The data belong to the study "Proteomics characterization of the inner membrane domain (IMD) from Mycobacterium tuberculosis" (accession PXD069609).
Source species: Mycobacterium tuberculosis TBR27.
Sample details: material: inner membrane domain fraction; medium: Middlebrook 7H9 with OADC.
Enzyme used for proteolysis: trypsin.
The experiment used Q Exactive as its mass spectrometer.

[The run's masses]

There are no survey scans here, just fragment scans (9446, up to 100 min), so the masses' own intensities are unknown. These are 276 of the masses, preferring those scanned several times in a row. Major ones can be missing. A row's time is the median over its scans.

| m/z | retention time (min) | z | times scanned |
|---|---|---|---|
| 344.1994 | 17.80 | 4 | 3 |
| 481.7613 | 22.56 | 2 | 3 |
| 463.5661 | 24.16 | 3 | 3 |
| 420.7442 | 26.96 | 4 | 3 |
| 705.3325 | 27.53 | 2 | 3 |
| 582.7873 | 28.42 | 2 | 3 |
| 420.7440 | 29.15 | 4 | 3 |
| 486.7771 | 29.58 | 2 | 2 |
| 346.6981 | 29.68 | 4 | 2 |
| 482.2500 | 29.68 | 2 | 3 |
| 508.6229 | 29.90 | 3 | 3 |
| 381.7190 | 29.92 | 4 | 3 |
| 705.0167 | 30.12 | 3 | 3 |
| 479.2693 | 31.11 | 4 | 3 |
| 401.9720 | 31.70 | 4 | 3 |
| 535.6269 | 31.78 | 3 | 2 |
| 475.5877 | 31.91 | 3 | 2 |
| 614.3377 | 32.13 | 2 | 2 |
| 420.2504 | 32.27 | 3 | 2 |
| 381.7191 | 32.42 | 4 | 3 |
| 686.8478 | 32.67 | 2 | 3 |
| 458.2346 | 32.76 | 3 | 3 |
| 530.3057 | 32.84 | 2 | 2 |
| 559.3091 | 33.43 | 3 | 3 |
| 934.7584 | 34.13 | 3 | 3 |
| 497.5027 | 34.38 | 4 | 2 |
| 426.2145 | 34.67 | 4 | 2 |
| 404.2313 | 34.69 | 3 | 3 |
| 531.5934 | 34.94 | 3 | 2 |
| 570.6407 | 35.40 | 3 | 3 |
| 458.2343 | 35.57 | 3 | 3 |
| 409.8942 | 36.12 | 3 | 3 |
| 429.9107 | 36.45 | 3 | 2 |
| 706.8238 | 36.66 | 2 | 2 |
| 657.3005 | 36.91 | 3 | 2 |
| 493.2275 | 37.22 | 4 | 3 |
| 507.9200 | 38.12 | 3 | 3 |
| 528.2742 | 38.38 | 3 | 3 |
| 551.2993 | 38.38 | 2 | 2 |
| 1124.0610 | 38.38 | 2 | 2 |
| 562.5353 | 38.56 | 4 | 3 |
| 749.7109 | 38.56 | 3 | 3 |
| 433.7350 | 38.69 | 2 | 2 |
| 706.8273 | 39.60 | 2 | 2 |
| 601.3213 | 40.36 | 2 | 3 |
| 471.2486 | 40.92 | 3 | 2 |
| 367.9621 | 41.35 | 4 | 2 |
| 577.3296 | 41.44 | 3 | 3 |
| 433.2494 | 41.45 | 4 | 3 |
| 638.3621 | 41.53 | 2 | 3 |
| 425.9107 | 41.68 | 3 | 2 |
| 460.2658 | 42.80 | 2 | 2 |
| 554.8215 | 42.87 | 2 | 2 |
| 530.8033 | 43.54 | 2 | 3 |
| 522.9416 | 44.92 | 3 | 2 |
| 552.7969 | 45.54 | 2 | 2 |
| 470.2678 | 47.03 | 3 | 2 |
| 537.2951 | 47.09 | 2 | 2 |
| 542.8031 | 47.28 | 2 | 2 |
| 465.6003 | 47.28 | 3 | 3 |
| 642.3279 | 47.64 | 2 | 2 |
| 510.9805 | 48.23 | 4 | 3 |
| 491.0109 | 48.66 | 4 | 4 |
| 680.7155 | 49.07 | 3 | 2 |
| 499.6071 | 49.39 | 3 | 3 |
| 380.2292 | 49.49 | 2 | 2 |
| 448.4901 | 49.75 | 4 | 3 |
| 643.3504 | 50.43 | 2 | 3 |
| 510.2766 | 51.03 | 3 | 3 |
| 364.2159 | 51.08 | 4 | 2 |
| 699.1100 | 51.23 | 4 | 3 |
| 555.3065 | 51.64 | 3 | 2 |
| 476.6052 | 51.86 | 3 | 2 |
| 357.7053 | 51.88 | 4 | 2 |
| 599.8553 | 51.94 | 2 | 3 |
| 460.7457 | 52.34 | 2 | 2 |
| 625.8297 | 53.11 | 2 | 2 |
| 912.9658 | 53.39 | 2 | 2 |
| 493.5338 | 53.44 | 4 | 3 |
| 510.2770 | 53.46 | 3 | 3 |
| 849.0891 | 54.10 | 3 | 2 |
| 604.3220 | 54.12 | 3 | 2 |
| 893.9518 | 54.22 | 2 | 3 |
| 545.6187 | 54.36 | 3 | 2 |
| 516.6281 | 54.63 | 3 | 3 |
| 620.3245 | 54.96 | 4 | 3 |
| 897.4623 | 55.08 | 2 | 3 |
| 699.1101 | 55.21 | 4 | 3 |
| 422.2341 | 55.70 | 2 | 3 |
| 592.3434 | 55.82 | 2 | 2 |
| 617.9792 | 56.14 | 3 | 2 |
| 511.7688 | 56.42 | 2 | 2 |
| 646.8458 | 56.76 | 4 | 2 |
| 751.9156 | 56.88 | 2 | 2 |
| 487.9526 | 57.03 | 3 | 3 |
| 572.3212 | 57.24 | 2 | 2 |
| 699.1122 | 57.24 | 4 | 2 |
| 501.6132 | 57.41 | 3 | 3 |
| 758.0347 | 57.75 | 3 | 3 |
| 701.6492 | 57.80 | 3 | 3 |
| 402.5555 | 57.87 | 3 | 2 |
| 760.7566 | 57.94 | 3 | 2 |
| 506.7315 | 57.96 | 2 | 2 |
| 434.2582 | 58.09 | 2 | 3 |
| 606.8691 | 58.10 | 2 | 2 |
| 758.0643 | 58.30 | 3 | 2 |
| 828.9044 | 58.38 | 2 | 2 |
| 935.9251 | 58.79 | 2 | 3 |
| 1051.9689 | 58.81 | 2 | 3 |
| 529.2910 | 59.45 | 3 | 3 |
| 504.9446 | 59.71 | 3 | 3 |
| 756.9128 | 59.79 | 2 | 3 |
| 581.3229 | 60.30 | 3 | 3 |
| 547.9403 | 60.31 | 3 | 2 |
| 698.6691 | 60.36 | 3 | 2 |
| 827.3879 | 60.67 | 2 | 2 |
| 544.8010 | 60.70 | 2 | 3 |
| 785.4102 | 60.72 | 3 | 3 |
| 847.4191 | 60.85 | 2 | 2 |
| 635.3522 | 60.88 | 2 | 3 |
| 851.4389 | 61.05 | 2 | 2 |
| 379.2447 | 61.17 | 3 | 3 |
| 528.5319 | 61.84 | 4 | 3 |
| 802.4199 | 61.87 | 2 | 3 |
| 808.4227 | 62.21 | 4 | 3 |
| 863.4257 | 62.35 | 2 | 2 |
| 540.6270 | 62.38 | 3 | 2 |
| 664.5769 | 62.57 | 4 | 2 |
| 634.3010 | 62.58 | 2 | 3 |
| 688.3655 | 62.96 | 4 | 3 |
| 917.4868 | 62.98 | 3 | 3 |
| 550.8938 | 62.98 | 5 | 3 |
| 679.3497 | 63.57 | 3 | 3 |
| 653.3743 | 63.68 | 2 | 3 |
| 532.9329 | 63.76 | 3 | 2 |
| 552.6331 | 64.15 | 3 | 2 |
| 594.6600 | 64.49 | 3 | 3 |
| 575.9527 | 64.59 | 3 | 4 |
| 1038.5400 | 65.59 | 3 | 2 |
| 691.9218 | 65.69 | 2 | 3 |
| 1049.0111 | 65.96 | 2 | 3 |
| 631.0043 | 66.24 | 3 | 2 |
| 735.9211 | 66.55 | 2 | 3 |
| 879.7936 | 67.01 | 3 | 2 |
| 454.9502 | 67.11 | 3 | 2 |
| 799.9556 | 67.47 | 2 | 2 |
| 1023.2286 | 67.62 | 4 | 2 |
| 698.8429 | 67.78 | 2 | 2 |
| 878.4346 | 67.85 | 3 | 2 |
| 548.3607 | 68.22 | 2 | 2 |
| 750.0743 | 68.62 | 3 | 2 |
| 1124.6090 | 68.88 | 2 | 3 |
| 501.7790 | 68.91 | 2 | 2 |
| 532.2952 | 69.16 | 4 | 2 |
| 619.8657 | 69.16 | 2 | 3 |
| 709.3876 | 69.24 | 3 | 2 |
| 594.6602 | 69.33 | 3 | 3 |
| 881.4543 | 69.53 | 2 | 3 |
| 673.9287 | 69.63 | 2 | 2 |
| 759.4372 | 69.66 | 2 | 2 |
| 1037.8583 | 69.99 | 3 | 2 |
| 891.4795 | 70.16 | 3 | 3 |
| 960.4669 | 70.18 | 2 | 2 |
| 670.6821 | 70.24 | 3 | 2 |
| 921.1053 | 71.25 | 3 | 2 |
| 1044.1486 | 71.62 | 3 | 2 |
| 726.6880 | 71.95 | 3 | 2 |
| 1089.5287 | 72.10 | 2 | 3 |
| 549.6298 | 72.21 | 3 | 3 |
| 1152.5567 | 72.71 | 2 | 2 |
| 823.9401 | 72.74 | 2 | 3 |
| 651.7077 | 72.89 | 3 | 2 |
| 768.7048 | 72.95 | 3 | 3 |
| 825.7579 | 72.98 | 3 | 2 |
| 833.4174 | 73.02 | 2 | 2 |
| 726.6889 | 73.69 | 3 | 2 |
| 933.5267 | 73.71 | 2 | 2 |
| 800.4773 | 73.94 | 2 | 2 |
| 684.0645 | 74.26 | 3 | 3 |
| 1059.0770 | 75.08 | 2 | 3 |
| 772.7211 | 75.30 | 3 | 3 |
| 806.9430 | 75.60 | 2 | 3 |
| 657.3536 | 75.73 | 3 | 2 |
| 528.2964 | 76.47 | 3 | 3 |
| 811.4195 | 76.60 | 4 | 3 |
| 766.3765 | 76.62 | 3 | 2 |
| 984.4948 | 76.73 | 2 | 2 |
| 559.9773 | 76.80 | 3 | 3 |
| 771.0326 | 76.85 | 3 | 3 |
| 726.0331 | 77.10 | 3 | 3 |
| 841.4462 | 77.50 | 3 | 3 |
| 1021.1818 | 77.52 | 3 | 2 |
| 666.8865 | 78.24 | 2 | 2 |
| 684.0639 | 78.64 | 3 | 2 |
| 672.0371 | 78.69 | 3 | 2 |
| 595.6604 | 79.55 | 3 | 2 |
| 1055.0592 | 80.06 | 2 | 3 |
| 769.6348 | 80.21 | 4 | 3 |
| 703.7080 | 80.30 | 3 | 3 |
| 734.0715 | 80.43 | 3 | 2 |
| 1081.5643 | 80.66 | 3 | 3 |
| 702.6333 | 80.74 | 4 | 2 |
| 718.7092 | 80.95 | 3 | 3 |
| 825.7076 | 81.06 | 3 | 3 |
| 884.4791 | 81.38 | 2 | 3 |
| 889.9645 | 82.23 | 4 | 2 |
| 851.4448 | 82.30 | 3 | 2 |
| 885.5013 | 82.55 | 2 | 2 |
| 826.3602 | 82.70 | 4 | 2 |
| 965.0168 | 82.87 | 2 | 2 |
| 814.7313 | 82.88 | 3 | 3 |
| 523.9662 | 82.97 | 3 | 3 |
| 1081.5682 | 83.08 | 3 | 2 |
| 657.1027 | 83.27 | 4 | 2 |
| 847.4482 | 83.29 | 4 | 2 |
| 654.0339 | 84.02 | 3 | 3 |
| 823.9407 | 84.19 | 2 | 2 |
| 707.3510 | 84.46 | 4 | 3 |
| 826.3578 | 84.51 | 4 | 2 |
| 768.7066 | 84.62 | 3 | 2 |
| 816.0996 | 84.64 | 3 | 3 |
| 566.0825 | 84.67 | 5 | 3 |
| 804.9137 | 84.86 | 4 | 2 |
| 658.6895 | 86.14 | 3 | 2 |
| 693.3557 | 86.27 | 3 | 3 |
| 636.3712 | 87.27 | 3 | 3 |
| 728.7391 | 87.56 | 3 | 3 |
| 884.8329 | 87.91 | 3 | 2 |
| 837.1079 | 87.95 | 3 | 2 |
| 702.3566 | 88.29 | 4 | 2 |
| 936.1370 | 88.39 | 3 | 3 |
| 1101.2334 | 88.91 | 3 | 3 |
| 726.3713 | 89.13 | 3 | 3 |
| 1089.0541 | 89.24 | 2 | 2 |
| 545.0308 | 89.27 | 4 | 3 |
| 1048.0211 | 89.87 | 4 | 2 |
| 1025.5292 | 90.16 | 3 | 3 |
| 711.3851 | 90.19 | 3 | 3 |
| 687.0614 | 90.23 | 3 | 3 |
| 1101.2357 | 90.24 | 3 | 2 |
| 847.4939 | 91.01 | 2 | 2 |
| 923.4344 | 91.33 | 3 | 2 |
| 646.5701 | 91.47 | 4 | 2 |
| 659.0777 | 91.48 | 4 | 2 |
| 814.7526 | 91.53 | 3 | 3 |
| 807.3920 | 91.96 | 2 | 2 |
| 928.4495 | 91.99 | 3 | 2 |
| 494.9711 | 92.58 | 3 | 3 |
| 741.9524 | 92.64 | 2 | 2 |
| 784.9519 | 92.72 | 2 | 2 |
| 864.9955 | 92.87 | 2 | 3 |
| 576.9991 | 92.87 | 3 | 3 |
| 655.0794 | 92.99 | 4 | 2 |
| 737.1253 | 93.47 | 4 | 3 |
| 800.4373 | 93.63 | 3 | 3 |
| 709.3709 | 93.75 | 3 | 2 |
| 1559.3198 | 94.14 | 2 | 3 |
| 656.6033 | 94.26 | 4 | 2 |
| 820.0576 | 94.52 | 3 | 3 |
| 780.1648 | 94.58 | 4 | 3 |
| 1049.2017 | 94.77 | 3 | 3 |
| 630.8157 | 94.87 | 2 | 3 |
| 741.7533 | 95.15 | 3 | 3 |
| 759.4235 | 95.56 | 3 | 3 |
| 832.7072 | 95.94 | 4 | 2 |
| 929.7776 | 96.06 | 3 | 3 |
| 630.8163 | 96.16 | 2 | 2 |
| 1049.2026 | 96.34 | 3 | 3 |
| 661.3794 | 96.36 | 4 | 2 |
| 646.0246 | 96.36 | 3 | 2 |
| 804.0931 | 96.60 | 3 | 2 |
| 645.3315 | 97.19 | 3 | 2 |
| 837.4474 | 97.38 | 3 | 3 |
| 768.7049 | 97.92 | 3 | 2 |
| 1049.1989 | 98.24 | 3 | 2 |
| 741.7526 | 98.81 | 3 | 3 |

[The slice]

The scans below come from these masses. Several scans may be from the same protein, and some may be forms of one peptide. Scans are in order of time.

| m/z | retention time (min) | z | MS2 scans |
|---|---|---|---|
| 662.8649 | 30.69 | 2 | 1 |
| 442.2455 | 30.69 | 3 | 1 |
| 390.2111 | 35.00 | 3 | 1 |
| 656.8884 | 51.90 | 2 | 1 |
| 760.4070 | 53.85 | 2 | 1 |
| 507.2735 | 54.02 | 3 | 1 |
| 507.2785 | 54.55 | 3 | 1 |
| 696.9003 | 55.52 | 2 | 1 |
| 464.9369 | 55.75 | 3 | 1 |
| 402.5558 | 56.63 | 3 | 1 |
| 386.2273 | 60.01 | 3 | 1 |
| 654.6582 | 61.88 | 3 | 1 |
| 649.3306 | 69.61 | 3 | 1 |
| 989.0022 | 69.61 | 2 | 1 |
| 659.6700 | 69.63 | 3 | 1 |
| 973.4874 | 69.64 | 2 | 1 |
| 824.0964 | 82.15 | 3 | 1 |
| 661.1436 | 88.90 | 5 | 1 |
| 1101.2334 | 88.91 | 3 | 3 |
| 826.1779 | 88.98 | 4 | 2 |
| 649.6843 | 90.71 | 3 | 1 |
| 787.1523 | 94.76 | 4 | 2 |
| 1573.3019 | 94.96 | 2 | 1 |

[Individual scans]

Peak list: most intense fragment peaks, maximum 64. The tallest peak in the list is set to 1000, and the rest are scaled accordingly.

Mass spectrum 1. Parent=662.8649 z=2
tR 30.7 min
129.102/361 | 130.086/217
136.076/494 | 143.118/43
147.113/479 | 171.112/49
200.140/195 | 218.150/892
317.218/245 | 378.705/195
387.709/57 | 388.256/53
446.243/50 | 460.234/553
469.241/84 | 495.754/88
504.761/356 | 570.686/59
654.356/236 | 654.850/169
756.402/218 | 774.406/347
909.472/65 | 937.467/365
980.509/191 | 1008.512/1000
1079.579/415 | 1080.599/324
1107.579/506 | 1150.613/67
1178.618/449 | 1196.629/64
Peak identities:
129.102  y1-H2O
130.086  y1-NH3
136.076  immonium Y
143.118  internal-AV-CO
147.113  y1
171.112  internal-AV
200.140  y2-H2O
218.150  y2
317.218  y3
378.705  b8-H2O++
387.709  b8++
388.256  y4
460.234  b9-H2O++
469.241  b9++
495.754  b10-H2O++
504.761  b10++
654.356  prec-NH3++
654.850  prec-NH3++ isotope
756.402  b8-H2O
774.406  b8
909.472  a9
937.467  b9
980.509  a10
1008.512  b10
1079.579  a11
1080.599  a11 isotope
1107.579  b11
1150.613  y12-H2O
1178.618  b12
Top hit: RSLTGSATYAVAK (90%)

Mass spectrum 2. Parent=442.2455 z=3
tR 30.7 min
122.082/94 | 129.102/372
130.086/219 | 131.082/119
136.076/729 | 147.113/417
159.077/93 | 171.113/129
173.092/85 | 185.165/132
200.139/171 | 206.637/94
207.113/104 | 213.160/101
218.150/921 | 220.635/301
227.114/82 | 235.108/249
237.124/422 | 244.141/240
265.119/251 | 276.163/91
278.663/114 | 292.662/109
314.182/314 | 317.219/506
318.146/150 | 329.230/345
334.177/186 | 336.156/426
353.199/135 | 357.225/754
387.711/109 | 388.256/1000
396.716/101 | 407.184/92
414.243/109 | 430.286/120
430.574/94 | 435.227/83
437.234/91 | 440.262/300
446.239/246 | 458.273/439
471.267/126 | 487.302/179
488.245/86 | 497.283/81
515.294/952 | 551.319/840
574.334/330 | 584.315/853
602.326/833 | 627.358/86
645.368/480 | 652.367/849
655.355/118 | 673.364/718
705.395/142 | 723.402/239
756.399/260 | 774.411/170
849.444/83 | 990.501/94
Same neutral mass as scan 1, at another charge and at about the same time. Recurring here: that scan's b8, b8++, y1, y2, y3 and y4.
Peak identities:
129.102  y1-H2O
130.086  y1-NH3
131.082  internal-TG-CO
136.076  immonium Y
147.113  y1
159.077  internal-TG
171.113  internal-AV
173.092  internal-AT
200.139  y2-H2O
207.113  internal-YA-CO
218.150  y2
220.635  b4-H2O++
227.114  b2-NH3
235.108  internal-YA
237.124  internal-TY-CO
244.141  b2
265.119  internal-TY
276.163  y5++
292.662  b6-H2O++
317.219  y3
318.146  internal-ATY-H2O
329.230  a3
334.177  internal-YAV
336.156  internal-ATY
353.199  y7-H2O++
357.225  b3
387.711  b8++
388.256  y4
396.716  y8-H2O++
435.227  internal-TYAV
440.262  b4-H2O
458.273  b4
487.302  a5
497.283  b5-H2O
515.294  b5
551.319  y5
574.334  a6
584.315  b6-H2O
602.326  b6
645.368  a7
652.367  y6
655.355  b7-H2O
673.364  b7
705.395  y7-H2O
723.402  y7
756.399  b8-H2O
774.411  b8
849.444  y9-H2O
990.501  b10-H2O
Top hit: RSLTGSATYAVAK (99%)

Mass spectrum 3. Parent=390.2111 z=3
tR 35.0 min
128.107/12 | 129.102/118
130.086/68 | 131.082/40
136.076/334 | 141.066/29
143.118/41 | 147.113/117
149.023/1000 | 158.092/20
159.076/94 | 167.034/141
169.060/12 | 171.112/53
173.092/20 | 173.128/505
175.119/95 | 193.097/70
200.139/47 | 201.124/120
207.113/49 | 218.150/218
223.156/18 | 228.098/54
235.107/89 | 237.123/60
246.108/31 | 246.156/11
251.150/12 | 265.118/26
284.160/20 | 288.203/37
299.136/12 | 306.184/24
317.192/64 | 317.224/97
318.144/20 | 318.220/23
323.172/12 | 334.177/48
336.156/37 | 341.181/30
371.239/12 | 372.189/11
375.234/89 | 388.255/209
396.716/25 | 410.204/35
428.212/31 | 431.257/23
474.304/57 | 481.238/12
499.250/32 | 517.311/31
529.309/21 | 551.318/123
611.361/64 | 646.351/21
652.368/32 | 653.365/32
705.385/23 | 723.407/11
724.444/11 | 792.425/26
Relative to scan 2, the neutral mass is about 156.10 Da lighter. Shared peaks include that scan's y1, y2, y4, y5, y6 and y7. Moved by the same mass: scan 2's b3 to 201.124 (b2 here).
Peak identities:
129.102  y1-H2O
130.086  y1-NH3
131.082  internal-TG-CO
136.076  immonium Y
141.066  internal-TG-H2O
143.118  internal-AV-CO
147.113  y1
159.076  internal-TG
171.112  internal-AV
173.092  internal-AT
173.128  a2
200.139  y2-H2O
201.124  b2
207.113  internal-YA-CO
218.150  y2
228.098  internal-TGS-H2O
235.107  internal-YA
237.123  internal-TY-CO
246.108  internal-TGS
265.118  internal-TY
284.160  b3-H2O
318.144  internal-ATY-H2O
334.177  internal-YAV
336.156  internal-ATY
341.181  b4-H2O
388.255  y4
396.716  y8-H2O++
428.212  b5-H2O
499.250  b6-H2O
551.318  y5
652.368  y6
723.407  y7
792.425  y8-H2O
Top hit: SLTGSATYAVAK (99%)

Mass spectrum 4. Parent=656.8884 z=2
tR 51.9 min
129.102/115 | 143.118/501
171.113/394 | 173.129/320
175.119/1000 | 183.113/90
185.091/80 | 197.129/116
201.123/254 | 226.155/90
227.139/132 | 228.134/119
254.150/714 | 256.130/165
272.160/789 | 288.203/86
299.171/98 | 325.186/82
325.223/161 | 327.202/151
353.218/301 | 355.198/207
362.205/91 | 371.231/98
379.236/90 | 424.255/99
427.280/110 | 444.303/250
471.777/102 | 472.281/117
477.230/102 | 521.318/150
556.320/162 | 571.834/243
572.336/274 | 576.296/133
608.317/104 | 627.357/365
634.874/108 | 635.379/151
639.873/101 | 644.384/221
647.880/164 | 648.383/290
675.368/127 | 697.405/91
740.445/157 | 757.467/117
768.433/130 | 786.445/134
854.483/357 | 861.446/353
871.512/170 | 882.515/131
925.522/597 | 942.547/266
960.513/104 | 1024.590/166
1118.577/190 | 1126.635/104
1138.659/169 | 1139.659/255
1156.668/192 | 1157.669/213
Peak identities:
143.118  a2
171.113  b2
173.129  internal-TV-CO
175.119  y1
183.113  internal-TV-H2O
201.123  internal-TV
228.134  internal-NL
254.150  b3-H2O
272.160  b3
299.171  internal-ANL
353.218  b4-H2O
371.231  b4
379.236  y6++
424.255  b5-H2O
427.280  y3-NH3
444.303  y3
471.777  y8++
472.281  y8++ isotope
571.834  y10++
572.336  y10++ isotope
627.357  y5-NH3
644.384  y5
647.880  prec-H2O++
757.467  y6
854.483  y7-NH3
871.512  y7
925.522  y8-NH3
942.547  y8
1024.590  y9-NH3
1138.659  b11
Top hit: GLTVANLAELRR (99%)

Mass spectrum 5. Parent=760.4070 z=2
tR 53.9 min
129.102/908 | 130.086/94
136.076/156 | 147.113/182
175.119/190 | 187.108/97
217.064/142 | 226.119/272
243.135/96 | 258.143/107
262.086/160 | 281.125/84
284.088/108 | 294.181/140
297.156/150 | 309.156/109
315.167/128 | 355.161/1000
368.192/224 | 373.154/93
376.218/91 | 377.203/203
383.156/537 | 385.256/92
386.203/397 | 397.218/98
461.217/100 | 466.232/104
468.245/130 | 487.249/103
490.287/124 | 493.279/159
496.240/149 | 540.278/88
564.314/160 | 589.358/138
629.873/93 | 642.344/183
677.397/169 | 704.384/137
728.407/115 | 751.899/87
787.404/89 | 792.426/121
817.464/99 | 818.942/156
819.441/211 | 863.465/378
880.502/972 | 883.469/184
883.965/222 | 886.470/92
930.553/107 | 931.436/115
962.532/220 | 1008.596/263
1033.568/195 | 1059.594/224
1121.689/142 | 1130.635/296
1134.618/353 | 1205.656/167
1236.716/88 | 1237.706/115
Peak identities:
129.102  y1-H2O
130.086  y1-NH3
147.113  y1
294.181  y2
297.156  b3-H2O
315.167  b3
368.192  b4-H2O
386.203  b4
487.249  b5
493.279  y4
540.278  b6-H2O
564.314  y5
677.397  y6
751.899  prec-NH3++
792.426  y7
863.465  y8
962.532  y9
1033.568  y10
1134.618  y11
1205.656  y12
Top hit: ADKATAVADIAAQFK (99%)

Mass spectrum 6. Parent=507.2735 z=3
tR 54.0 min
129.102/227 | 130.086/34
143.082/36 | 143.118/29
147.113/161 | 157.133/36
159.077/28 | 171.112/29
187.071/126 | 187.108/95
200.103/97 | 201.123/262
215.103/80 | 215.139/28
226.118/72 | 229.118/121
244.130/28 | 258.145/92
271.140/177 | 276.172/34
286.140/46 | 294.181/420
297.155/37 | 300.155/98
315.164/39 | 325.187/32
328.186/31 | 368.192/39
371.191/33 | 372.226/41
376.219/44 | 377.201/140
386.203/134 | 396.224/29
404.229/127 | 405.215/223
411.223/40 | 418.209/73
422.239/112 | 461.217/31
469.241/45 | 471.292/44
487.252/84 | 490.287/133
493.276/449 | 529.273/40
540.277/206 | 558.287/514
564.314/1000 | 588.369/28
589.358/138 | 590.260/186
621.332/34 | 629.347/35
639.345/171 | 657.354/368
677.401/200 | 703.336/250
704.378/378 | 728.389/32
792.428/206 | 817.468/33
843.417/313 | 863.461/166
The same neutral mass as scan 5, in a different charge state and at about the same time. The peaks in common include that scan's b5, y1, y2, y4, y5, y6, y7 and y8.
Peak identities:
129.102  y1-H2O
130.086  y1-NH3
143.082  internal-AA
143.118  internal-AV-CO
147.113  y1
159.077  a2
171.112  internal-AV
187.071  b2
200.103  internal-AQ
201.123  internal-DI-CO
229.118  internal-DI
244.130  b5++
271.140  internal-AAQ
276.172  y2-H2O
286.140  internal-VAD
294.181  y2
297.155  b3-H2O
300.155  internal-ADI
315.164  b3
368.192  b4-H2O
371.191  internal-ADIA
372.226  internal-KATA
386.203  b4
404.229  y3-H2O
405.215  y3-NH3
418.209  internal-AAQF
422.239  y3
469.241  b5-H2O
487.252  b5
493.276  y4
540.277  b6-H2O
558.287  b6
564.314  y5
639.345  b7-H2O
657.354  b7
677.401  y6
728.389  b8
792.428  y7
843.417  b9
863.461  y8
Top hit: ADKATAVADIAAQFK (99%)

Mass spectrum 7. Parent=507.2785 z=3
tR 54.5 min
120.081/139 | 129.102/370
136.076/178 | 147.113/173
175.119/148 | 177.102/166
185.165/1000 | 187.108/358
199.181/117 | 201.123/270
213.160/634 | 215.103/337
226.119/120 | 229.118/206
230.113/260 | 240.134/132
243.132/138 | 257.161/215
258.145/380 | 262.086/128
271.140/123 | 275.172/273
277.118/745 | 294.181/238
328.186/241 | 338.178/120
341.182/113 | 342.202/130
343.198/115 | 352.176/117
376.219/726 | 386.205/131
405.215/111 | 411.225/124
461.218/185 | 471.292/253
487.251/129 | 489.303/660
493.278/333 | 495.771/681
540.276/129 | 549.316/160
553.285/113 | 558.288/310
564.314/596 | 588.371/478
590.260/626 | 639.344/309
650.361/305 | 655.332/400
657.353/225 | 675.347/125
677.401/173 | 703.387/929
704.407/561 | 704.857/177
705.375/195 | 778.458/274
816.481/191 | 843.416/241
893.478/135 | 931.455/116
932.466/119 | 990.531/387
The same neutral mass as scan 5, in a different charge state. The peaks in common include that scan's b4, b5, y1, y2, y4, y5 and y6.
Peak identities:
120.081  immonium F
129.102  y1-H2O
147.113  y1
294.181  y2
386.205  b4
405.215  y3-NH3
487.251  b5
493.278  y4
540.276  b6-H2O
558.288  b6
564.314  y5
639.344  b7-H2O
657.353  b7
677.401  y6
843.416  b9
Top hit: ADKATAVADIAAQFK (90%)
Likely also present: M[+15.9949]NKAELIDVLTQK/3 at m/z 506.95, with b2 262.086, y2 275.172, y3 376.219, b4 461.218, y4 489.303, y5 588.371, b5 590.260, y7 816.481, b8 931.455

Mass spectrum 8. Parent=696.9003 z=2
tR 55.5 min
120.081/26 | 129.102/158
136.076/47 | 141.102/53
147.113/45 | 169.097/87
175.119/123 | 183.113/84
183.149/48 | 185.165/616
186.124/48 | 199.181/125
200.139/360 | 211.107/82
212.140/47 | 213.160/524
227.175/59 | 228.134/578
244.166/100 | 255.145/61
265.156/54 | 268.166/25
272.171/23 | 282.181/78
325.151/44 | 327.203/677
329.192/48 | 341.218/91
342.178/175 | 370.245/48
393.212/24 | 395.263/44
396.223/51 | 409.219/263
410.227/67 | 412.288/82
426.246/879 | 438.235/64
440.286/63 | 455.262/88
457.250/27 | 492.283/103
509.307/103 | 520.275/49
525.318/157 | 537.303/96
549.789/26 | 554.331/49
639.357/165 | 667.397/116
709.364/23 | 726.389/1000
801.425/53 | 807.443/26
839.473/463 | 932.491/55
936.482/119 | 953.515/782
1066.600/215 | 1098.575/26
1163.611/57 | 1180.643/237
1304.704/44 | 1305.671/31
Peak identities:
175.119  y1
185.165  a2
200.139  internal-LN-CO
213.160  b2
228.134  internal-LN
255.145  y2-NH3
272.171  y2
327.203  b3
329.192  y3
341.218  internal-LNL
342.178  internal-NLN
409.219  y4-NH3
410.227  y4-NH3 isotope
412.288  a4
426.246  y4
440.286  b4
455.262  internal-LNLN
525.318  y5
537.303  b5-NH3
554.331  b5
639.357  y6
709.364  y7-NH3
726.389  y7
839.473  y8
936.482  y9-NH3
953.515  y9
1066.600  y10
1163.611  y11-NH3
1180.643  y11
Top hit: VLNLNISNVPGPR (99%)

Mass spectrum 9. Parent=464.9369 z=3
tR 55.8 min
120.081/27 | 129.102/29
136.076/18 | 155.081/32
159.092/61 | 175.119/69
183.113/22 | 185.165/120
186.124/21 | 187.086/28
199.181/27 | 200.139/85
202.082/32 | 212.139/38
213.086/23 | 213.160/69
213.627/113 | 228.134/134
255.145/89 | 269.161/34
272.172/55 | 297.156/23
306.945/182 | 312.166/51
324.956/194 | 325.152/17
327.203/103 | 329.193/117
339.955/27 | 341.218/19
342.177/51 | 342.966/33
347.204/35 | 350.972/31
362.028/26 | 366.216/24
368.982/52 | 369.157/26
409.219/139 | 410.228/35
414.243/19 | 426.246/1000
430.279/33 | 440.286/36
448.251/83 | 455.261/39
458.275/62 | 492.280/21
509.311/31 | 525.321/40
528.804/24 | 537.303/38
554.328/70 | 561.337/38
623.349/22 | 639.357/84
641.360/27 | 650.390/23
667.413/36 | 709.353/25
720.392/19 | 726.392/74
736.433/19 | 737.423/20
The same neutral mass as scan 8, in a different charge state and at about the same time. Recurring here: scan 8's b4, b5, y1, y2, y3, y4, y6 and y7.
Peak identities:
155.081  internal-PG
175.119  y1
185.165  a2
200.139  internal-LN-CO
202.082  internal-SN
213.160  b2
213.627  y4++
228.134  internal-LN
255.145  y2-NH3
272.172  y2
312.166  y3-NH3
327.203  b3
329.193  y3
341.218  internal-LNL
342.177  internal-NLN
409.219  y4-NH3
410.228  y4-NH3 isotope
426.246  y4
440.286  b4
455.261  internal-LNLN
537.303  b5-NH3
554.328  b5
639.357  y6
650.390  b6-NH3
667.413  b6
726.392  y7
736.433  b7-H2O
737.423  b7-NH3
Top hit: VLNLNISNVPGPR (99%)

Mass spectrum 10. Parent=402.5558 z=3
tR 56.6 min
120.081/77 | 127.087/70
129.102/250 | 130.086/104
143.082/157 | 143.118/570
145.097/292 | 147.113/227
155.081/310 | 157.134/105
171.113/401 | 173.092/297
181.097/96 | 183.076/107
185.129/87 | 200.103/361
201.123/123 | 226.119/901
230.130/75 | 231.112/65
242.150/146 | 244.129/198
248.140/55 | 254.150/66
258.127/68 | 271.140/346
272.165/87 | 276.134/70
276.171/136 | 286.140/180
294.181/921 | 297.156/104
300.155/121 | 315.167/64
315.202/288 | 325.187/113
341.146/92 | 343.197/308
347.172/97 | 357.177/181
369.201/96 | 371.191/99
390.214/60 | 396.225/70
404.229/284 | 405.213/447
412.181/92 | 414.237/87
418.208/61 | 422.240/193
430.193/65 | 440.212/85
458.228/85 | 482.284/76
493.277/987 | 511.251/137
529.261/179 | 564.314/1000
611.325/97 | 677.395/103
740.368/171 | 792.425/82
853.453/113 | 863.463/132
Against scan 6, the neutral mass is about 314.15 Da lighter. The peaks in common include scan 6's y1, y2, y3, y4, y5, y6, y7 and y8. Moved by the same mass: that scan's b6 to 244.129 (b3 here), b7 to 343.197 (b4 here), b8 to 414.237 (b5 here), b9 to 529.261 (b6 here).
Peak identities:
120.081  immonium F
129.102  y1-H2O
130.086  y1-NH3
143.082  internal-AA
143.118  internal-AV-CO
145.097  a2
147.113  y1
155.081  b2-H2O
171.113  internal-AV
173.092  b2
200.103  internal-AQ
226.119  b3-H2O
244.129  b3
248.140  internal-QF-CO
254.150  internal-TAV-H2O
271.140  internal-AAQ
272.165  internal-TAV
276.134  internal-QF
276.171  y2-H2O
286.140  internal-VAD
294.181  y2
300.155  internal-ADI
315.202  a4
325.187  b4-H2O
343.197  b4
347.172  internal-AQF
357.177  internal-AVAD
371.191  internal-ADIA
396.225  b5-H2O
404.229  y3-H2O
405.213  y3-NH3
414.237  b5
418.208  internal-AAQF
422.240  y3
493.277  y4
511.251  b6-H2O
529.261  b6
564.314  y5
677.395  y6
792.425  y7
863.463  y8
Top hit: ATAVADIAAQFK (99%)
Likely also present: LAGLLEELGHR/3 at m/z 403.23, with b2 185.129, b3 242.150, y3 369.201, y4 482.284, y5 611.325, y6 740.368, y7 853.453

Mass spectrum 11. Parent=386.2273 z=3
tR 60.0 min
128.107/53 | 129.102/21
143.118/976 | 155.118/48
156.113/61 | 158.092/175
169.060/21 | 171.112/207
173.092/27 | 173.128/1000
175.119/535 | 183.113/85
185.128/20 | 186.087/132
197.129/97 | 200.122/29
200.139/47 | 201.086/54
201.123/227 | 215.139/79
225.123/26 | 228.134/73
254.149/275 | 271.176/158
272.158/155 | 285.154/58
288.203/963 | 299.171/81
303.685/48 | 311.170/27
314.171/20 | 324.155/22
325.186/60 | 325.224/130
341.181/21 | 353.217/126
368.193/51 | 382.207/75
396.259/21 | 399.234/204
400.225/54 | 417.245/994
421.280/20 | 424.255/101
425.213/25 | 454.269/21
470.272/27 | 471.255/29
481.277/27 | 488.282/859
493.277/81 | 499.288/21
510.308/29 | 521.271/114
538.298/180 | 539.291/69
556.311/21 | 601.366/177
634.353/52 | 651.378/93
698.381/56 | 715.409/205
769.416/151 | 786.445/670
Compared with scan 4, the neutral mass is about 156.10 Da lighter. Shared peaks include that scan's b2, b3 and y1. Shifted by that mass: that scan's y3 to 288.203 (y2 here), y5 to 488.282 (y4 here), y6 to 601.366 (y5 here), y7 to 715.409 (y6 here), y8 to 786.445 (y7 here).
Peak identities:
143.118  a2
158.092  y1-NH3
171.112  b2
173.092  internal-AE-CO
173.128  internal-TV-CO
175.119  y1
183.113  internal-TV-H2O
185.128  internal-LA
186.087  internal-AN
197.129  internal-LT-H2O
200.122  y3-H2O++
200.139  internal-NL-CO
201.086  internal-AE
201.123  internal-TV
215.139  internal-LT
228.134  internal-NL
254.149  b3-H2O
271.176  y2-NH3
272.158  b3
285.154  internal-VAN
288.203  y2
299.171  internal-ANL
314.171  internal-LAE
353.217  b4-H2O
399.234  y3-H2O
417.245  y3
424.255  b5-H2O
470.272  y4-H2O
471.255  y4-NH3
488.282  y4
538.298  b6-H2O
556.311  b6
601.366  y5
651.378  b7-H2O
698.381  y6-NH3
715.409  y6
769.416  y7-NH3
786.445  y7
Top hit: GLTVANLAELR (99%)

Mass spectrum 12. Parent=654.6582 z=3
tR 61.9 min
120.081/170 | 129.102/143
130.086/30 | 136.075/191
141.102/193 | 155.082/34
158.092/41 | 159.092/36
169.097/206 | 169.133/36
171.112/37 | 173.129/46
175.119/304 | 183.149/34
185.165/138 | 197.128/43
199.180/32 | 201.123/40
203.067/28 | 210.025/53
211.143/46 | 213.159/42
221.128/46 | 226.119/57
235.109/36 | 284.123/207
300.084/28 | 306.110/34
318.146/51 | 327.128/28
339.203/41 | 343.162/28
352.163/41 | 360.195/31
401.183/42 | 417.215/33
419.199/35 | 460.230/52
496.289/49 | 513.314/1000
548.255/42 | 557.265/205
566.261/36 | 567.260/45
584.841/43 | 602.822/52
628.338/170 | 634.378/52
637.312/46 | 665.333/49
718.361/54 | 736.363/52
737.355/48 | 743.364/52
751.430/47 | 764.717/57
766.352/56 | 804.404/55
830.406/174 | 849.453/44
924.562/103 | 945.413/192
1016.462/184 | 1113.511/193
Peak identities:
120.081  immonium F
141.102  internal-PA-CO
158.092  y1-NH3
169.097  internal-PA
171.112  internal-VA
175.119  y1
183.149  internal-LP-CO
185.165  internal-LV-CO
203.067  internal-DS
211.143  internal-LP
213.159  internal-LV
221.128  a2
284.123  internal-PAD
306.110  internal-TGM[+15.9949]
318.146  internal-GM[+15.9949]L
339.203  internal-PLQ
360.195  internal-M[+15.9949]LV
417.215  internal-GM[+15.9949]LV
419.199  internal-TGM[+15.9949]L
496.289  y4-NH3
513.314  y4
548.255  b5-H2O
557.265  y10++
566.261  b5
628.338  y5
665.333  b6
718.361  b7-H2O
736.363  b7
737.355  b7 isotope
743.364  y6
830.406  y7
849.453  b8
945.413  y8
1016.462  y9
1113.511  y10
Top hit: FTGM[+15.9949]LVALPADSDDPLQR (99%)

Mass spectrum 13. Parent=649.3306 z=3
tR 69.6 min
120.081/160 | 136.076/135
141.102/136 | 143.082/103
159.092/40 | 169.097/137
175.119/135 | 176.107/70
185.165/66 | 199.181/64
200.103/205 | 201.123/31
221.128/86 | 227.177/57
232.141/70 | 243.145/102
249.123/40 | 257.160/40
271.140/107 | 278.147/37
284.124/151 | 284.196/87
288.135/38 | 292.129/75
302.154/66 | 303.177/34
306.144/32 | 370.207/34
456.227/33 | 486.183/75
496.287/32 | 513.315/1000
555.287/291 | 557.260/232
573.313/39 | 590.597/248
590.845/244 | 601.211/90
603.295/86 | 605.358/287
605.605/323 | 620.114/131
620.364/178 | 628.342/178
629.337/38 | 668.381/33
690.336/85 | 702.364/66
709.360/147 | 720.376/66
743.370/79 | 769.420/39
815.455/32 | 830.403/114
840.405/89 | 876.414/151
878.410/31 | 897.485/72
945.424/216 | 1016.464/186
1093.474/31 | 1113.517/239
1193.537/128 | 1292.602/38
Against scan 12, the neutral mass is about 15.98 Da lighter. The peaks in common include that scan's y4, y5, y6, y7, y8, y9, y10 and y10++. Shifted by that mass: scan 12's b7 to 720.376.
Peak identities:
120.081  immonium F
141.102  internal-PA-CO
169.097  internal-PA
175.119  y1
221.128  a2
249.123  b2
257.160  y4++
278.147  a3
284.124  internal-PAD
284.196  internal-LVA
288.135  b3-H2O
302.154  internal-GML
303.177  y2
306.144  b3
486.183  internal-PADSD
496.287  y4-NH3
513.315  y4
557.260  y10++
601.211  internal-PADSDD
628.342  y5
629.337  y5 isotope
690.336  y13-NH3++
702.364  b7-H2O
720.376  b7
743.370  y6
815.455  b8-H2O
830.403  y7
945.424  y8
1016.464  y9
1113.517  y10
Top hit: FTGMLVALPADSDDPLQR (99%)

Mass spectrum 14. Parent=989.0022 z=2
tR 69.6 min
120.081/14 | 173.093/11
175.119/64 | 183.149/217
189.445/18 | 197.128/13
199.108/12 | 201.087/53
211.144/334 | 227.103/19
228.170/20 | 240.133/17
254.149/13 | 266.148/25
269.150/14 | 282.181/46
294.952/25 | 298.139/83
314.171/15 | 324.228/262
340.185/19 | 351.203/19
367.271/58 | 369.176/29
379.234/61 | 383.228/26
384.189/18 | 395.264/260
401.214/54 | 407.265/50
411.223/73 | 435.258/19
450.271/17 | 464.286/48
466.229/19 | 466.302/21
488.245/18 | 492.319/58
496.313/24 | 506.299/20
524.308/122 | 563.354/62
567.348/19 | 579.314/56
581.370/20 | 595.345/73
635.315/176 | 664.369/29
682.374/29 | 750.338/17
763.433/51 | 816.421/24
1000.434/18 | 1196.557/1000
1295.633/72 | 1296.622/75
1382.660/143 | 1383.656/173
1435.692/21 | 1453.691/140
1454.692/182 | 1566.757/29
Peak identities:
120.081  immonium F
173.093  a2
175.119  y1
183.149  internal-PL-CO
197.128  internal-VP
199.108  internal-EP-CO
201.087  b2
211.144  internal-PL
227.103  internal-EP
298.139  b3
324.228  internal-PLL
340.185  internal-EPL
383.228  a4
384.189  y3-NH3
395.264  internal-PLLA
401.214  y3
411.223  b4
488.245  y4
496.313  a5
506.299  b5-H2O
524.308  b5
567.348  a6
581.370  internal-PLLASV
595.345  b6
635.315  y5
664.369  b7-H2O
682.374  b7
750.338  y6
763.433  b8-H2O
1000.434  y8
1196.557  y10
1295.633  y11
1296.622  y11 isotope
1382.660  y12
1383.656  y12 isotope
1435.692  y13-H2O
1453.691  y13
1454.692  y13 isotope
Top hit: AEPLLASVPVSYDFSPER (99%)

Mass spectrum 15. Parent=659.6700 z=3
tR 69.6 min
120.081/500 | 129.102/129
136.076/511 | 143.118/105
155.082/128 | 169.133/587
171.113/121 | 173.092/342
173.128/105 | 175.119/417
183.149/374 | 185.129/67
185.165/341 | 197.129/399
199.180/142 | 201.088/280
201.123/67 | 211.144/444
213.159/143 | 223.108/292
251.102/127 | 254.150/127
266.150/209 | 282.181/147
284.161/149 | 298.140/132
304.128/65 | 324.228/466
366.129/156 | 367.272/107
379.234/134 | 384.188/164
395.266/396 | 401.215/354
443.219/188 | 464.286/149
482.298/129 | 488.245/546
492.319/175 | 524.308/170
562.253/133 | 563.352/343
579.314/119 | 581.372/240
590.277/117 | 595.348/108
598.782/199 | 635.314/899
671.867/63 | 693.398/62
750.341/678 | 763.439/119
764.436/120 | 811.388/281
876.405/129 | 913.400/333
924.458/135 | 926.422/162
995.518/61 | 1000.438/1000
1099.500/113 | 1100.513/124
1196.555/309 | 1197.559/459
The same neutral mass as scan 14, in a different charge state and at about the same time. Recurring here: scan 14's b6, y1, y3, y4, y5, y6, y8 and y10.
Peak identities:
120.081  immonium F
136.076  immonium Y
169.133  internal-VP-CO
173.092  a2
175.119  y1
183.149  internal-PL-CO
185.129  internal-LA
197.129  internal-VP
201.088  b2
211.144  internal-PL
223.108  internal-SY-CO
251.102  internal-SY
266.150  internal-SVP-H2O
284.161  internal-SVP
298.140  b3
324.228  internal-PLL
366.129  internal-SYD
384.188  y3-NH3
395.266  internal-PLLA
401.215  y3
482.298  internal-PLLAS
488.245  y4
524.308  b5
562.253  internal-PVSYD
581.372  internal-PLLASV
595.348  b6
598.782  y10++
635.314  y5
750.341  y6
763.439  b8-H2O
913.400  y7
1000.438  y8
1099.500  y9
1100.513  y9 isotope
1196.555  y10
Top hit: AEPLLASVPVSYDFSPER (99%)

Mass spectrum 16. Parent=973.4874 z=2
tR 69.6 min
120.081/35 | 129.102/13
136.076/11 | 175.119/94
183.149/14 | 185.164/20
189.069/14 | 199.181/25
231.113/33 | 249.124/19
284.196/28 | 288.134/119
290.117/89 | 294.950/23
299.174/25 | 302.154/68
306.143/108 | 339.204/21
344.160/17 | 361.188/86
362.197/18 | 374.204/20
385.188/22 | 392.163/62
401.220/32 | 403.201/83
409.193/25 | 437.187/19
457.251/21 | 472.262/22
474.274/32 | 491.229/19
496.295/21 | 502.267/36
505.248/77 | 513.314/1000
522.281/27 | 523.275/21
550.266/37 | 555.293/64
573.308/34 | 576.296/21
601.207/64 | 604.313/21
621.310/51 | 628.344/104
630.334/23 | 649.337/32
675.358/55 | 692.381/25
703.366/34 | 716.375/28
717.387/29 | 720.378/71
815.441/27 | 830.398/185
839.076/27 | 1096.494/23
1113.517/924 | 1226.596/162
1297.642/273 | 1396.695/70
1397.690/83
Same neutral mass as scan 13, in a different charge state and at about the same time. The peaks in common include that scan's b2, b3, b7, y1, y4, y5, y7 and y10.
Peak identities:
120.081  immonium F
175.119  y1
189.069  internal-GM
231.113  b2-H2O
249.124  b2
284.196  internal-LVA
288.134  b3-H2O
290.117  internal-TGM
302.154  internal-GML
306.143  b3
339.204  internal-PLQ
401.220  internal-GMLV
403.201  internal-TGML
409.193  a4
437.187  b4
496.295  y4-NH3
513.314  y4
522.281  a5
550.266  b5
601.207  internal-PADSDD
628.344  y5
649.337  b6
692.381  a7
720.378  b7
815.441  b8-H2O
830.398  y7
1096.494  y10-NH3
1113.517  y10
1226.596  y11
1297.642  y12
1396.695  y13
1397.690  y13 isotope
Top hit: FTGMLVALPADSDDPLQR (99%)

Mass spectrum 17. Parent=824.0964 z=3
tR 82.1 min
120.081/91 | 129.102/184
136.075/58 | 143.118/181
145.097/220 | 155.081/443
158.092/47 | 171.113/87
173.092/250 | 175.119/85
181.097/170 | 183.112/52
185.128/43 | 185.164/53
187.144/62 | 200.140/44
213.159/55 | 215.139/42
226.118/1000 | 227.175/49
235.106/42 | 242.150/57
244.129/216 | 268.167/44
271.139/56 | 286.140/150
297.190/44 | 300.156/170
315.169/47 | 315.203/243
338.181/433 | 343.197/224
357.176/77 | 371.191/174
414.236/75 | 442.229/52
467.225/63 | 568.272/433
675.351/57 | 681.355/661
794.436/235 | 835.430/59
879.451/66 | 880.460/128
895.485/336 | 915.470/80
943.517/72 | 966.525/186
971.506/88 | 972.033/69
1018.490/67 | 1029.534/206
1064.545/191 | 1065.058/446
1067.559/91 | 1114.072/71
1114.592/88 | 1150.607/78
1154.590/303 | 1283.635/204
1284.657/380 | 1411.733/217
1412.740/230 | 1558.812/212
Against scan 10, the neutral mass is about 1264.62 Da heavier. Shared peaks include that scan's b2, b3, b4 and b5. Moved by the same mass: that scan's y1 to 1411.733 (y12 here), y2 to 1558.812 (y13 here).
Peak identities:
120.081  immonium F
136.075  immonium Y
143.118  internal-AV-CO
145.097  a2
155.081  b2-H2O
158.092  y1-NH3
171.113  internal-AV
173.092  b2
175.119  y1
185.128  internal-IA
187.144  internal-TL-CO
215.139  internal-TL
226.118  b3-H2O
227.175  internal-LI
242.150  internal-AVA
244.129  b3
271.139  internal-AAQ
286.140  internal-VAD
300.156  internal-ADI
315.203  a4
338.181  y2
343.197  b4
357.176  internal-AVAD
371.191  internal-ADIA
414.236  b5
467.225  y3
568.272  y4
681.355  y5
794.436  y6
835.430  y14-NH3++
879.451  y15++
895.485  y7
966.525  y8
971.506  y17++
1064.545  y19++
1065.058  y19++ isotope
1067.559  y9
1114.072  y20++
1114.592  y20++ isotope
1154.590  y10
1283.635  y11
1411.733  y12
1412.740  y12 isotope
1558.812  y13
Top hit: ATAVADIAAQFKESTATLITEYR (99%)

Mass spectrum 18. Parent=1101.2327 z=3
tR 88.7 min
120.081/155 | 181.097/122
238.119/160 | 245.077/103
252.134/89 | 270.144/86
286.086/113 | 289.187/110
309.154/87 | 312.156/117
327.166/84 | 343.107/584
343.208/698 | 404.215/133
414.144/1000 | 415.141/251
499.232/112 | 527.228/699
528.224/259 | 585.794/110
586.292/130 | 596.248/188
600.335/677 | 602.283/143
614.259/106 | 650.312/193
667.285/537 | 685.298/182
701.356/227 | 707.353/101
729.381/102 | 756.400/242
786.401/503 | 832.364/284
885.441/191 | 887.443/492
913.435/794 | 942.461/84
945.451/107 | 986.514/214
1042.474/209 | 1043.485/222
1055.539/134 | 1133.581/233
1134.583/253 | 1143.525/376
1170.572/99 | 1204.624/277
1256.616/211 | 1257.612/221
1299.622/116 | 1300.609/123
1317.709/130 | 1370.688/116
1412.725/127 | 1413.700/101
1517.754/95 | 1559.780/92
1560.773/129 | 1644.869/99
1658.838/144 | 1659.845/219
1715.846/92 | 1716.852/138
Peak identities:
120.081  immonium F
252.134  internal-PTA-H2O
270.144  internal-PTA
289.187  y3
312.156  internal-PVD
327.166  internal-GPTA
404.215  y4
585.794  b12++
586.292  b6
600.335  y6
650.312  b13++
729.381  y7
756.400  b8
786.401  y8
885.441  b9
887.443  y9
942.461  b10
986.514  y10
1055.539  b11
1133.581  y11
1134.583  y11 isotope
1170.572  b12
1204.624  y12
1299.622  b13
1300.609  b13 isotope
1317.709  y13
1412.725  b14
1559.780  b15
1560.773  b15 isotope
1658.838  b16
1659.845  b16 isotope
1715.846  b17
1716.852  b17 isotope
Top hit: RAASEAGIEGLDELFVGPTAIAFVTGEPVDAAK (99%)

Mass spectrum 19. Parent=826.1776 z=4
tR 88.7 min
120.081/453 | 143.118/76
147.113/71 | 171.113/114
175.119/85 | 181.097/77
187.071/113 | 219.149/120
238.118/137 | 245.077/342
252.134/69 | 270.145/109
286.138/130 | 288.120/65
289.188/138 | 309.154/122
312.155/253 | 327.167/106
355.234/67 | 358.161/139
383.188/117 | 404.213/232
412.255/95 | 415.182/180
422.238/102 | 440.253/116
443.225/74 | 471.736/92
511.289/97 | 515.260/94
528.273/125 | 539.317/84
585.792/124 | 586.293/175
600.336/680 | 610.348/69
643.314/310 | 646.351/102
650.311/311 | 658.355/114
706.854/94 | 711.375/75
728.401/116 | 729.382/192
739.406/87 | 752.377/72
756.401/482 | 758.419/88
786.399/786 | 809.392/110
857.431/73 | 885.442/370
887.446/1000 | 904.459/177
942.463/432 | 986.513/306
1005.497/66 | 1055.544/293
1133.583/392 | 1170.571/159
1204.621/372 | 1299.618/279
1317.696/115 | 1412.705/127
Same neutral mass as scan 18, in a different charge state and at about the same time. The peaks in common include that scan's y6, y7, y8, y9, y10, y11, y12 and y13.
Peak identities:
120.081  immonium F
143.118  internal-GI-CO
147.113  y1
171.113  internal-GI
187.071  internal-EG
245.077  internal-DE
252.134  internal-PTA-H2O
270.145  internal-PTA
286.138  internal-GLD
288.120  internal-ASE
289.188  y3
312.155  internal-PVD
327.167  internal-GPTA
358.161  internal-LDE
383.188  internal-GEPV
404.213  y4
415.182  internal-EGLD
443.225  b9++
471.736  b10++
515.260  b5
528.273  b11++
585.792  b12++
586.293  b6
600.336  y6
643.314  b7
650.311  b13++
706.854  b14++
711.375  y7-H2O
728.401  a8
729.382  y7
756.401  b8
786.399  y8
885.442  b9
887.446  y9
942.463  b10
986.513  y10
1055.544  b11
1133.583  y11
1170.571  b12
1204.621  y12
1299.618  b13
1317.696  y13
1412.705  b14
Top hit: RAASEAGIEGLDELFVGPTAIAFVTGEPVDAAK (99%)

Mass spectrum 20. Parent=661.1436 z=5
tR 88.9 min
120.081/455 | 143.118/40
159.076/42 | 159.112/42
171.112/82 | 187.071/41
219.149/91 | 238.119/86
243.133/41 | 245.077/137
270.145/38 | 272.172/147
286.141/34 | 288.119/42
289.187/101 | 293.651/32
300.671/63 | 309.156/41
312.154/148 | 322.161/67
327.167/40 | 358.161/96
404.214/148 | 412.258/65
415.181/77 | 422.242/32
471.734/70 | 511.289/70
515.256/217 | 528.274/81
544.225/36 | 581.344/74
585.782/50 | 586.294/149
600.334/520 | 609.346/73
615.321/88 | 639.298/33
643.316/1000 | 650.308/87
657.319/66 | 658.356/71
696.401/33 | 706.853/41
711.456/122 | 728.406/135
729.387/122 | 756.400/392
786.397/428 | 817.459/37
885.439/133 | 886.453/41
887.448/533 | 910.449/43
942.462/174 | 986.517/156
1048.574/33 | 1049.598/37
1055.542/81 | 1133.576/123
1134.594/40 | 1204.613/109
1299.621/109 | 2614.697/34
The same neutral mass as scan 19, at another charge and at about the same time. The peaks in common include scan 19's y3, y4, y6, y8, y9, y10, y11 and y12.
Peak identities:
120.081  immonium F
143.118  internal-GI-CO
159.076  internal-AS
171.112  internal-GI
187.071  internal-EG
243.133  internal-IE
245.077  internal-DE
270.145  internal-PTA
286.141  internal-GLD
288.119  internal-ASE
289.187  y3
293.651  b6++
300.671  y6++
312.154  internal-PVD
322.161  b7++
327.167  internal-GPTA
358.161  internal-LDE
404.214  y4
415.181  internal-EGLD
471.734  b10++
515.256  b5
528.274  b11++
586.294  b6
600.334  y6
615.321  a7
643.316  b7
650.308  b13++
706.853  b14++
728.406  a8
756.400  b8
786.397  y8
885.439  b9
886.453  b9 isotope
887.448  y9
942.462  b10
986.517  y10
1055.542  b11
1133.576  y11
1134.594  y11 isotope
1204.613  y12
1299.621  b13
Top hit: RAASEAGIEGLDELFVGPTAIAFVTGEPVDAAK (99%)
Likely also present: QRPQVWDVLEEVIAEHPVLLNR/4 at m/z 660.86, with b5 609.346, y6 711.456, b7 910.449, y9 1048.574

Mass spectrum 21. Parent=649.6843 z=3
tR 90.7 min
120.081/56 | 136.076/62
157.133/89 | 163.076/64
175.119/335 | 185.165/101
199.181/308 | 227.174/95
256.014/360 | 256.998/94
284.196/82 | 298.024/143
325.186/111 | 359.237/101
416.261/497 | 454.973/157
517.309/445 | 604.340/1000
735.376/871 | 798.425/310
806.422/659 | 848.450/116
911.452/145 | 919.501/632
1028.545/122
Peak identities:
175.119  y1
199.181  a2
227.174  b2
284.196  b3
359.237  y3
416.261  y4
517.309  y5
604.340  y6
735.376  y7
798.425  b8
806.422  y8
911.452  b9-H2O
919.501  y9
1028.545  b10
Top hit: LLGATINDMVLAMSTGALR (99%)

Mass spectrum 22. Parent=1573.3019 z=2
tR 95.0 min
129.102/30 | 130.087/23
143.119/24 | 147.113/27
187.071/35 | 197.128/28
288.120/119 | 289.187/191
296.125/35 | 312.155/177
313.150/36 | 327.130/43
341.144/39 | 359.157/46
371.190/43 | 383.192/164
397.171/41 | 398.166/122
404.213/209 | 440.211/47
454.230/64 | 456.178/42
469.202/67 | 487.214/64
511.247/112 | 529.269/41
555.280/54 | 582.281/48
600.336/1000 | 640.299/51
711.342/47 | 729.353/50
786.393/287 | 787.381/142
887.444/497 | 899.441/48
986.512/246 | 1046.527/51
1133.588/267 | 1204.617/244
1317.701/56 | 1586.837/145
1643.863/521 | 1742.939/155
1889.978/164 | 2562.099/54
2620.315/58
Against scan 18, this peptide measures about 156.09 Da lighter. Shared peaks include scan 18's y3, y4, y6, y9, y10, y11, y12 and y13. Moved by the same mass: scan 18's b11 to 899.441 (b10 here).
Peak identities:
129.102  y1-H2O
130.087  y1-NH3
147.113  y1
187.071  internal-EG
197.128  internal-PV
288.120  internal-ASE
289.187  y3
312.155  internal-PVD
341.144  b4-H2O
359.157  b4
371.190  internal-EAGI
383.192  internal-GEPV
404.213  y4
454.230  internal-PVDAA
469.202  b6-H2O
487.214  b6
582.281  b7-H2O
600.336  y6
887.444  y9
899.441  b10
986.512  y10
1133.588  y11
1204.617  y12
1317.701  y13
1586.837  y16
1643.863  y17
1742.939  y18
1889.978  y19
Top hit: AASEAGIEGLDELFVGPTAIAFVTGEPVDAAK (99%)

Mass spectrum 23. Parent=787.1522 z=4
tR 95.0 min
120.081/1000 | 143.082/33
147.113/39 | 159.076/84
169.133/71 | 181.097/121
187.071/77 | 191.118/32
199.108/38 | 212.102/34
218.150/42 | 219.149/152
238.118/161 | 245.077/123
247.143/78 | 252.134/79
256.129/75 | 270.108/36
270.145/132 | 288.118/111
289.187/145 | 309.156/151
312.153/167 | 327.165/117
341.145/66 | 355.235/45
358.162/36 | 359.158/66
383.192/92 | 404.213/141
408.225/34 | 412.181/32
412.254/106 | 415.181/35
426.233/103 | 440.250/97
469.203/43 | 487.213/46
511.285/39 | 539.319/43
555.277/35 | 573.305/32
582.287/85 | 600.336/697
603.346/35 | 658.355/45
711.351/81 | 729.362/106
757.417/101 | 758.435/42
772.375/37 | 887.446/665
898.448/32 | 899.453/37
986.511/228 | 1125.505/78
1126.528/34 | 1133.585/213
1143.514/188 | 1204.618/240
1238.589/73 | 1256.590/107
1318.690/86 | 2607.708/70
The same neutral mass as scan 22, at another charge and at about the same time. Recurring here: that scan's y1, y3, y4, y6, y9, y10, y11 and y12.
Peak identities:
120.081  immonium F
143.082  b2
147.113  y1
159.076  internal-AS
181.097  internal-PT-H2O
187.071  internal-EG
199.108  internal-PT
212.102  b3-H2O
218.150  y2
219.149  internal-FV-CO
238.118  internal-GPT-H2O
245.077  internal-DE
247.143  internal-FV
252.134  internal-PTA-H2O
256.129  internal-GPT
270.108  internal-ASE-H2O
270.145  internal-PTA
288.118  internal-ASE
289.187  y3
312.153  internal-PVD
327.165  internal-GPTA
341.145  b4-H2O
358.162  internal-LDE
359.158  b4
383.192  internal-GEPV
404.213  y4
412.181  b5-H2O
415.181  internal-EGLD
469.203  b6-H2O
487.213  b6
582.287  b7-H2O
600.336  y6
887.446  y9
899.453  b10
986.511  y10
1125.505  b12-H2O
1133.585  y11
1143.514  b12
1204.618  y12
1238.589  b13-H2O
1256.590  b13
Top hit: AASEAGIEGLDELFVGPTAIAFVTGEPVDAAK (99%)

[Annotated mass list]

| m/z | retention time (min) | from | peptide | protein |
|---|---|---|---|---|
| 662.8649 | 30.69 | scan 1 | RSLTGSATYAVAK | rplJ |
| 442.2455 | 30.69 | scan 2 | RSLTGSATYAVAK | rplJ |
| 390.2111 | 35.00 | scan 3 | SLTGSATYAVAK | rplJ |
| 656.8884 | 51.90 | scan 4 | GLTVANLAELRR | rplJ |
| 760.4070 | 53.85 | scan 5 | ADKATAVADIAAQFK | rplJ |
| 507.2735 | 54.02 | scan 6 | ADKATAVADIAAQFK | rplJ |
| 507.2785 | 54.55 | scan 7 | ADKATAVADIAAQFK | rplJ |
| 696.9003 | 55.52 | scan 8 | VLNLNISNVPGPR | Rv0221 |
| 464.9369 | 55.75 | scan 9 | VLNLNISNVPGPR | Rv0221 |
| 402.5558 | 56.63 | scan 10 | ATAVADIAAQFK | rplJ |
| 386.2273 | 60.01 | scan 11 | GLTVANLAELR | rplJ |
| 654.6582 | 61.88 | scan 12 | FTGM[+15.9949]LVALPADSDDPLQR | Rv0221 |
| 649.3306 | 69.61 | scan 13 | FTGMLVALPADSDDPLQR | Rv0221 |
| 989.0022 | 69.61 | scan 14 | AEPLLASVPVSYDFSPER | Rv0221 |
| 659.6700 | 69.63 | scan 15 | AEPLLASVPVSYDFSPER | Rv0221 |
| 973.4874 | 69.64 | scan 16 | FTGMLVALPADSDDPLQR | Rv0221 |
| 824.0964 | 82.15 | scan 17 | ATAVADIAAQFKESTATLITEYR | rplJ |
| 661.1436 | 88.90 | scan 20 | RAASEAGIEGLDELFVGPTAIAFVTGEPVDAAK | rplJ |
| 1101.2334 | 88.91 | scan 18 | RAASEAGIEGLDELFVGPTAIAFVTGEPVDAAK | rplJ |
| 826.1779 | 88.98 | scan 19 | RAASEAGIEGLDELFVGPTAIAFVTGEPVDAAK | rplJ |
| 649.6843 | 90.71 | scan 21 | LLGATINDMVLAMSTGALR | Rv0221 |
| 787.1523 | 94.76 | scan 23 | AASEAGIEGLDELFVGPTAIAFVTGEPVDAAK | rplJ |
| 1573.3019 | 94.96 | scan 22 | AASEAGIEGLDELFVGPTAIAFVTGEPVDAAK | rplJ |

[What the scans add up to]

- Scans 1, 2, 3, 4, 5, 6, 7, 10, 11, 17, 18, 19, 20, 22 and 23: 9 peptides of Large ribosomal subunit protein uL10 (rplJ, P9WHE7). These scans cover residues 4-53 and 59-91 of its 178 residues.
- Scans 8, 9, 12, 13, 14, 15, 16 and 21: 4 peptides of Putative diacyglycerol O-acyltransferase Rv0221 (Rv0221, P9WKB7). These scans cover residues 254-272, 282-299, 305-322 and 373-385 of its 469 residues.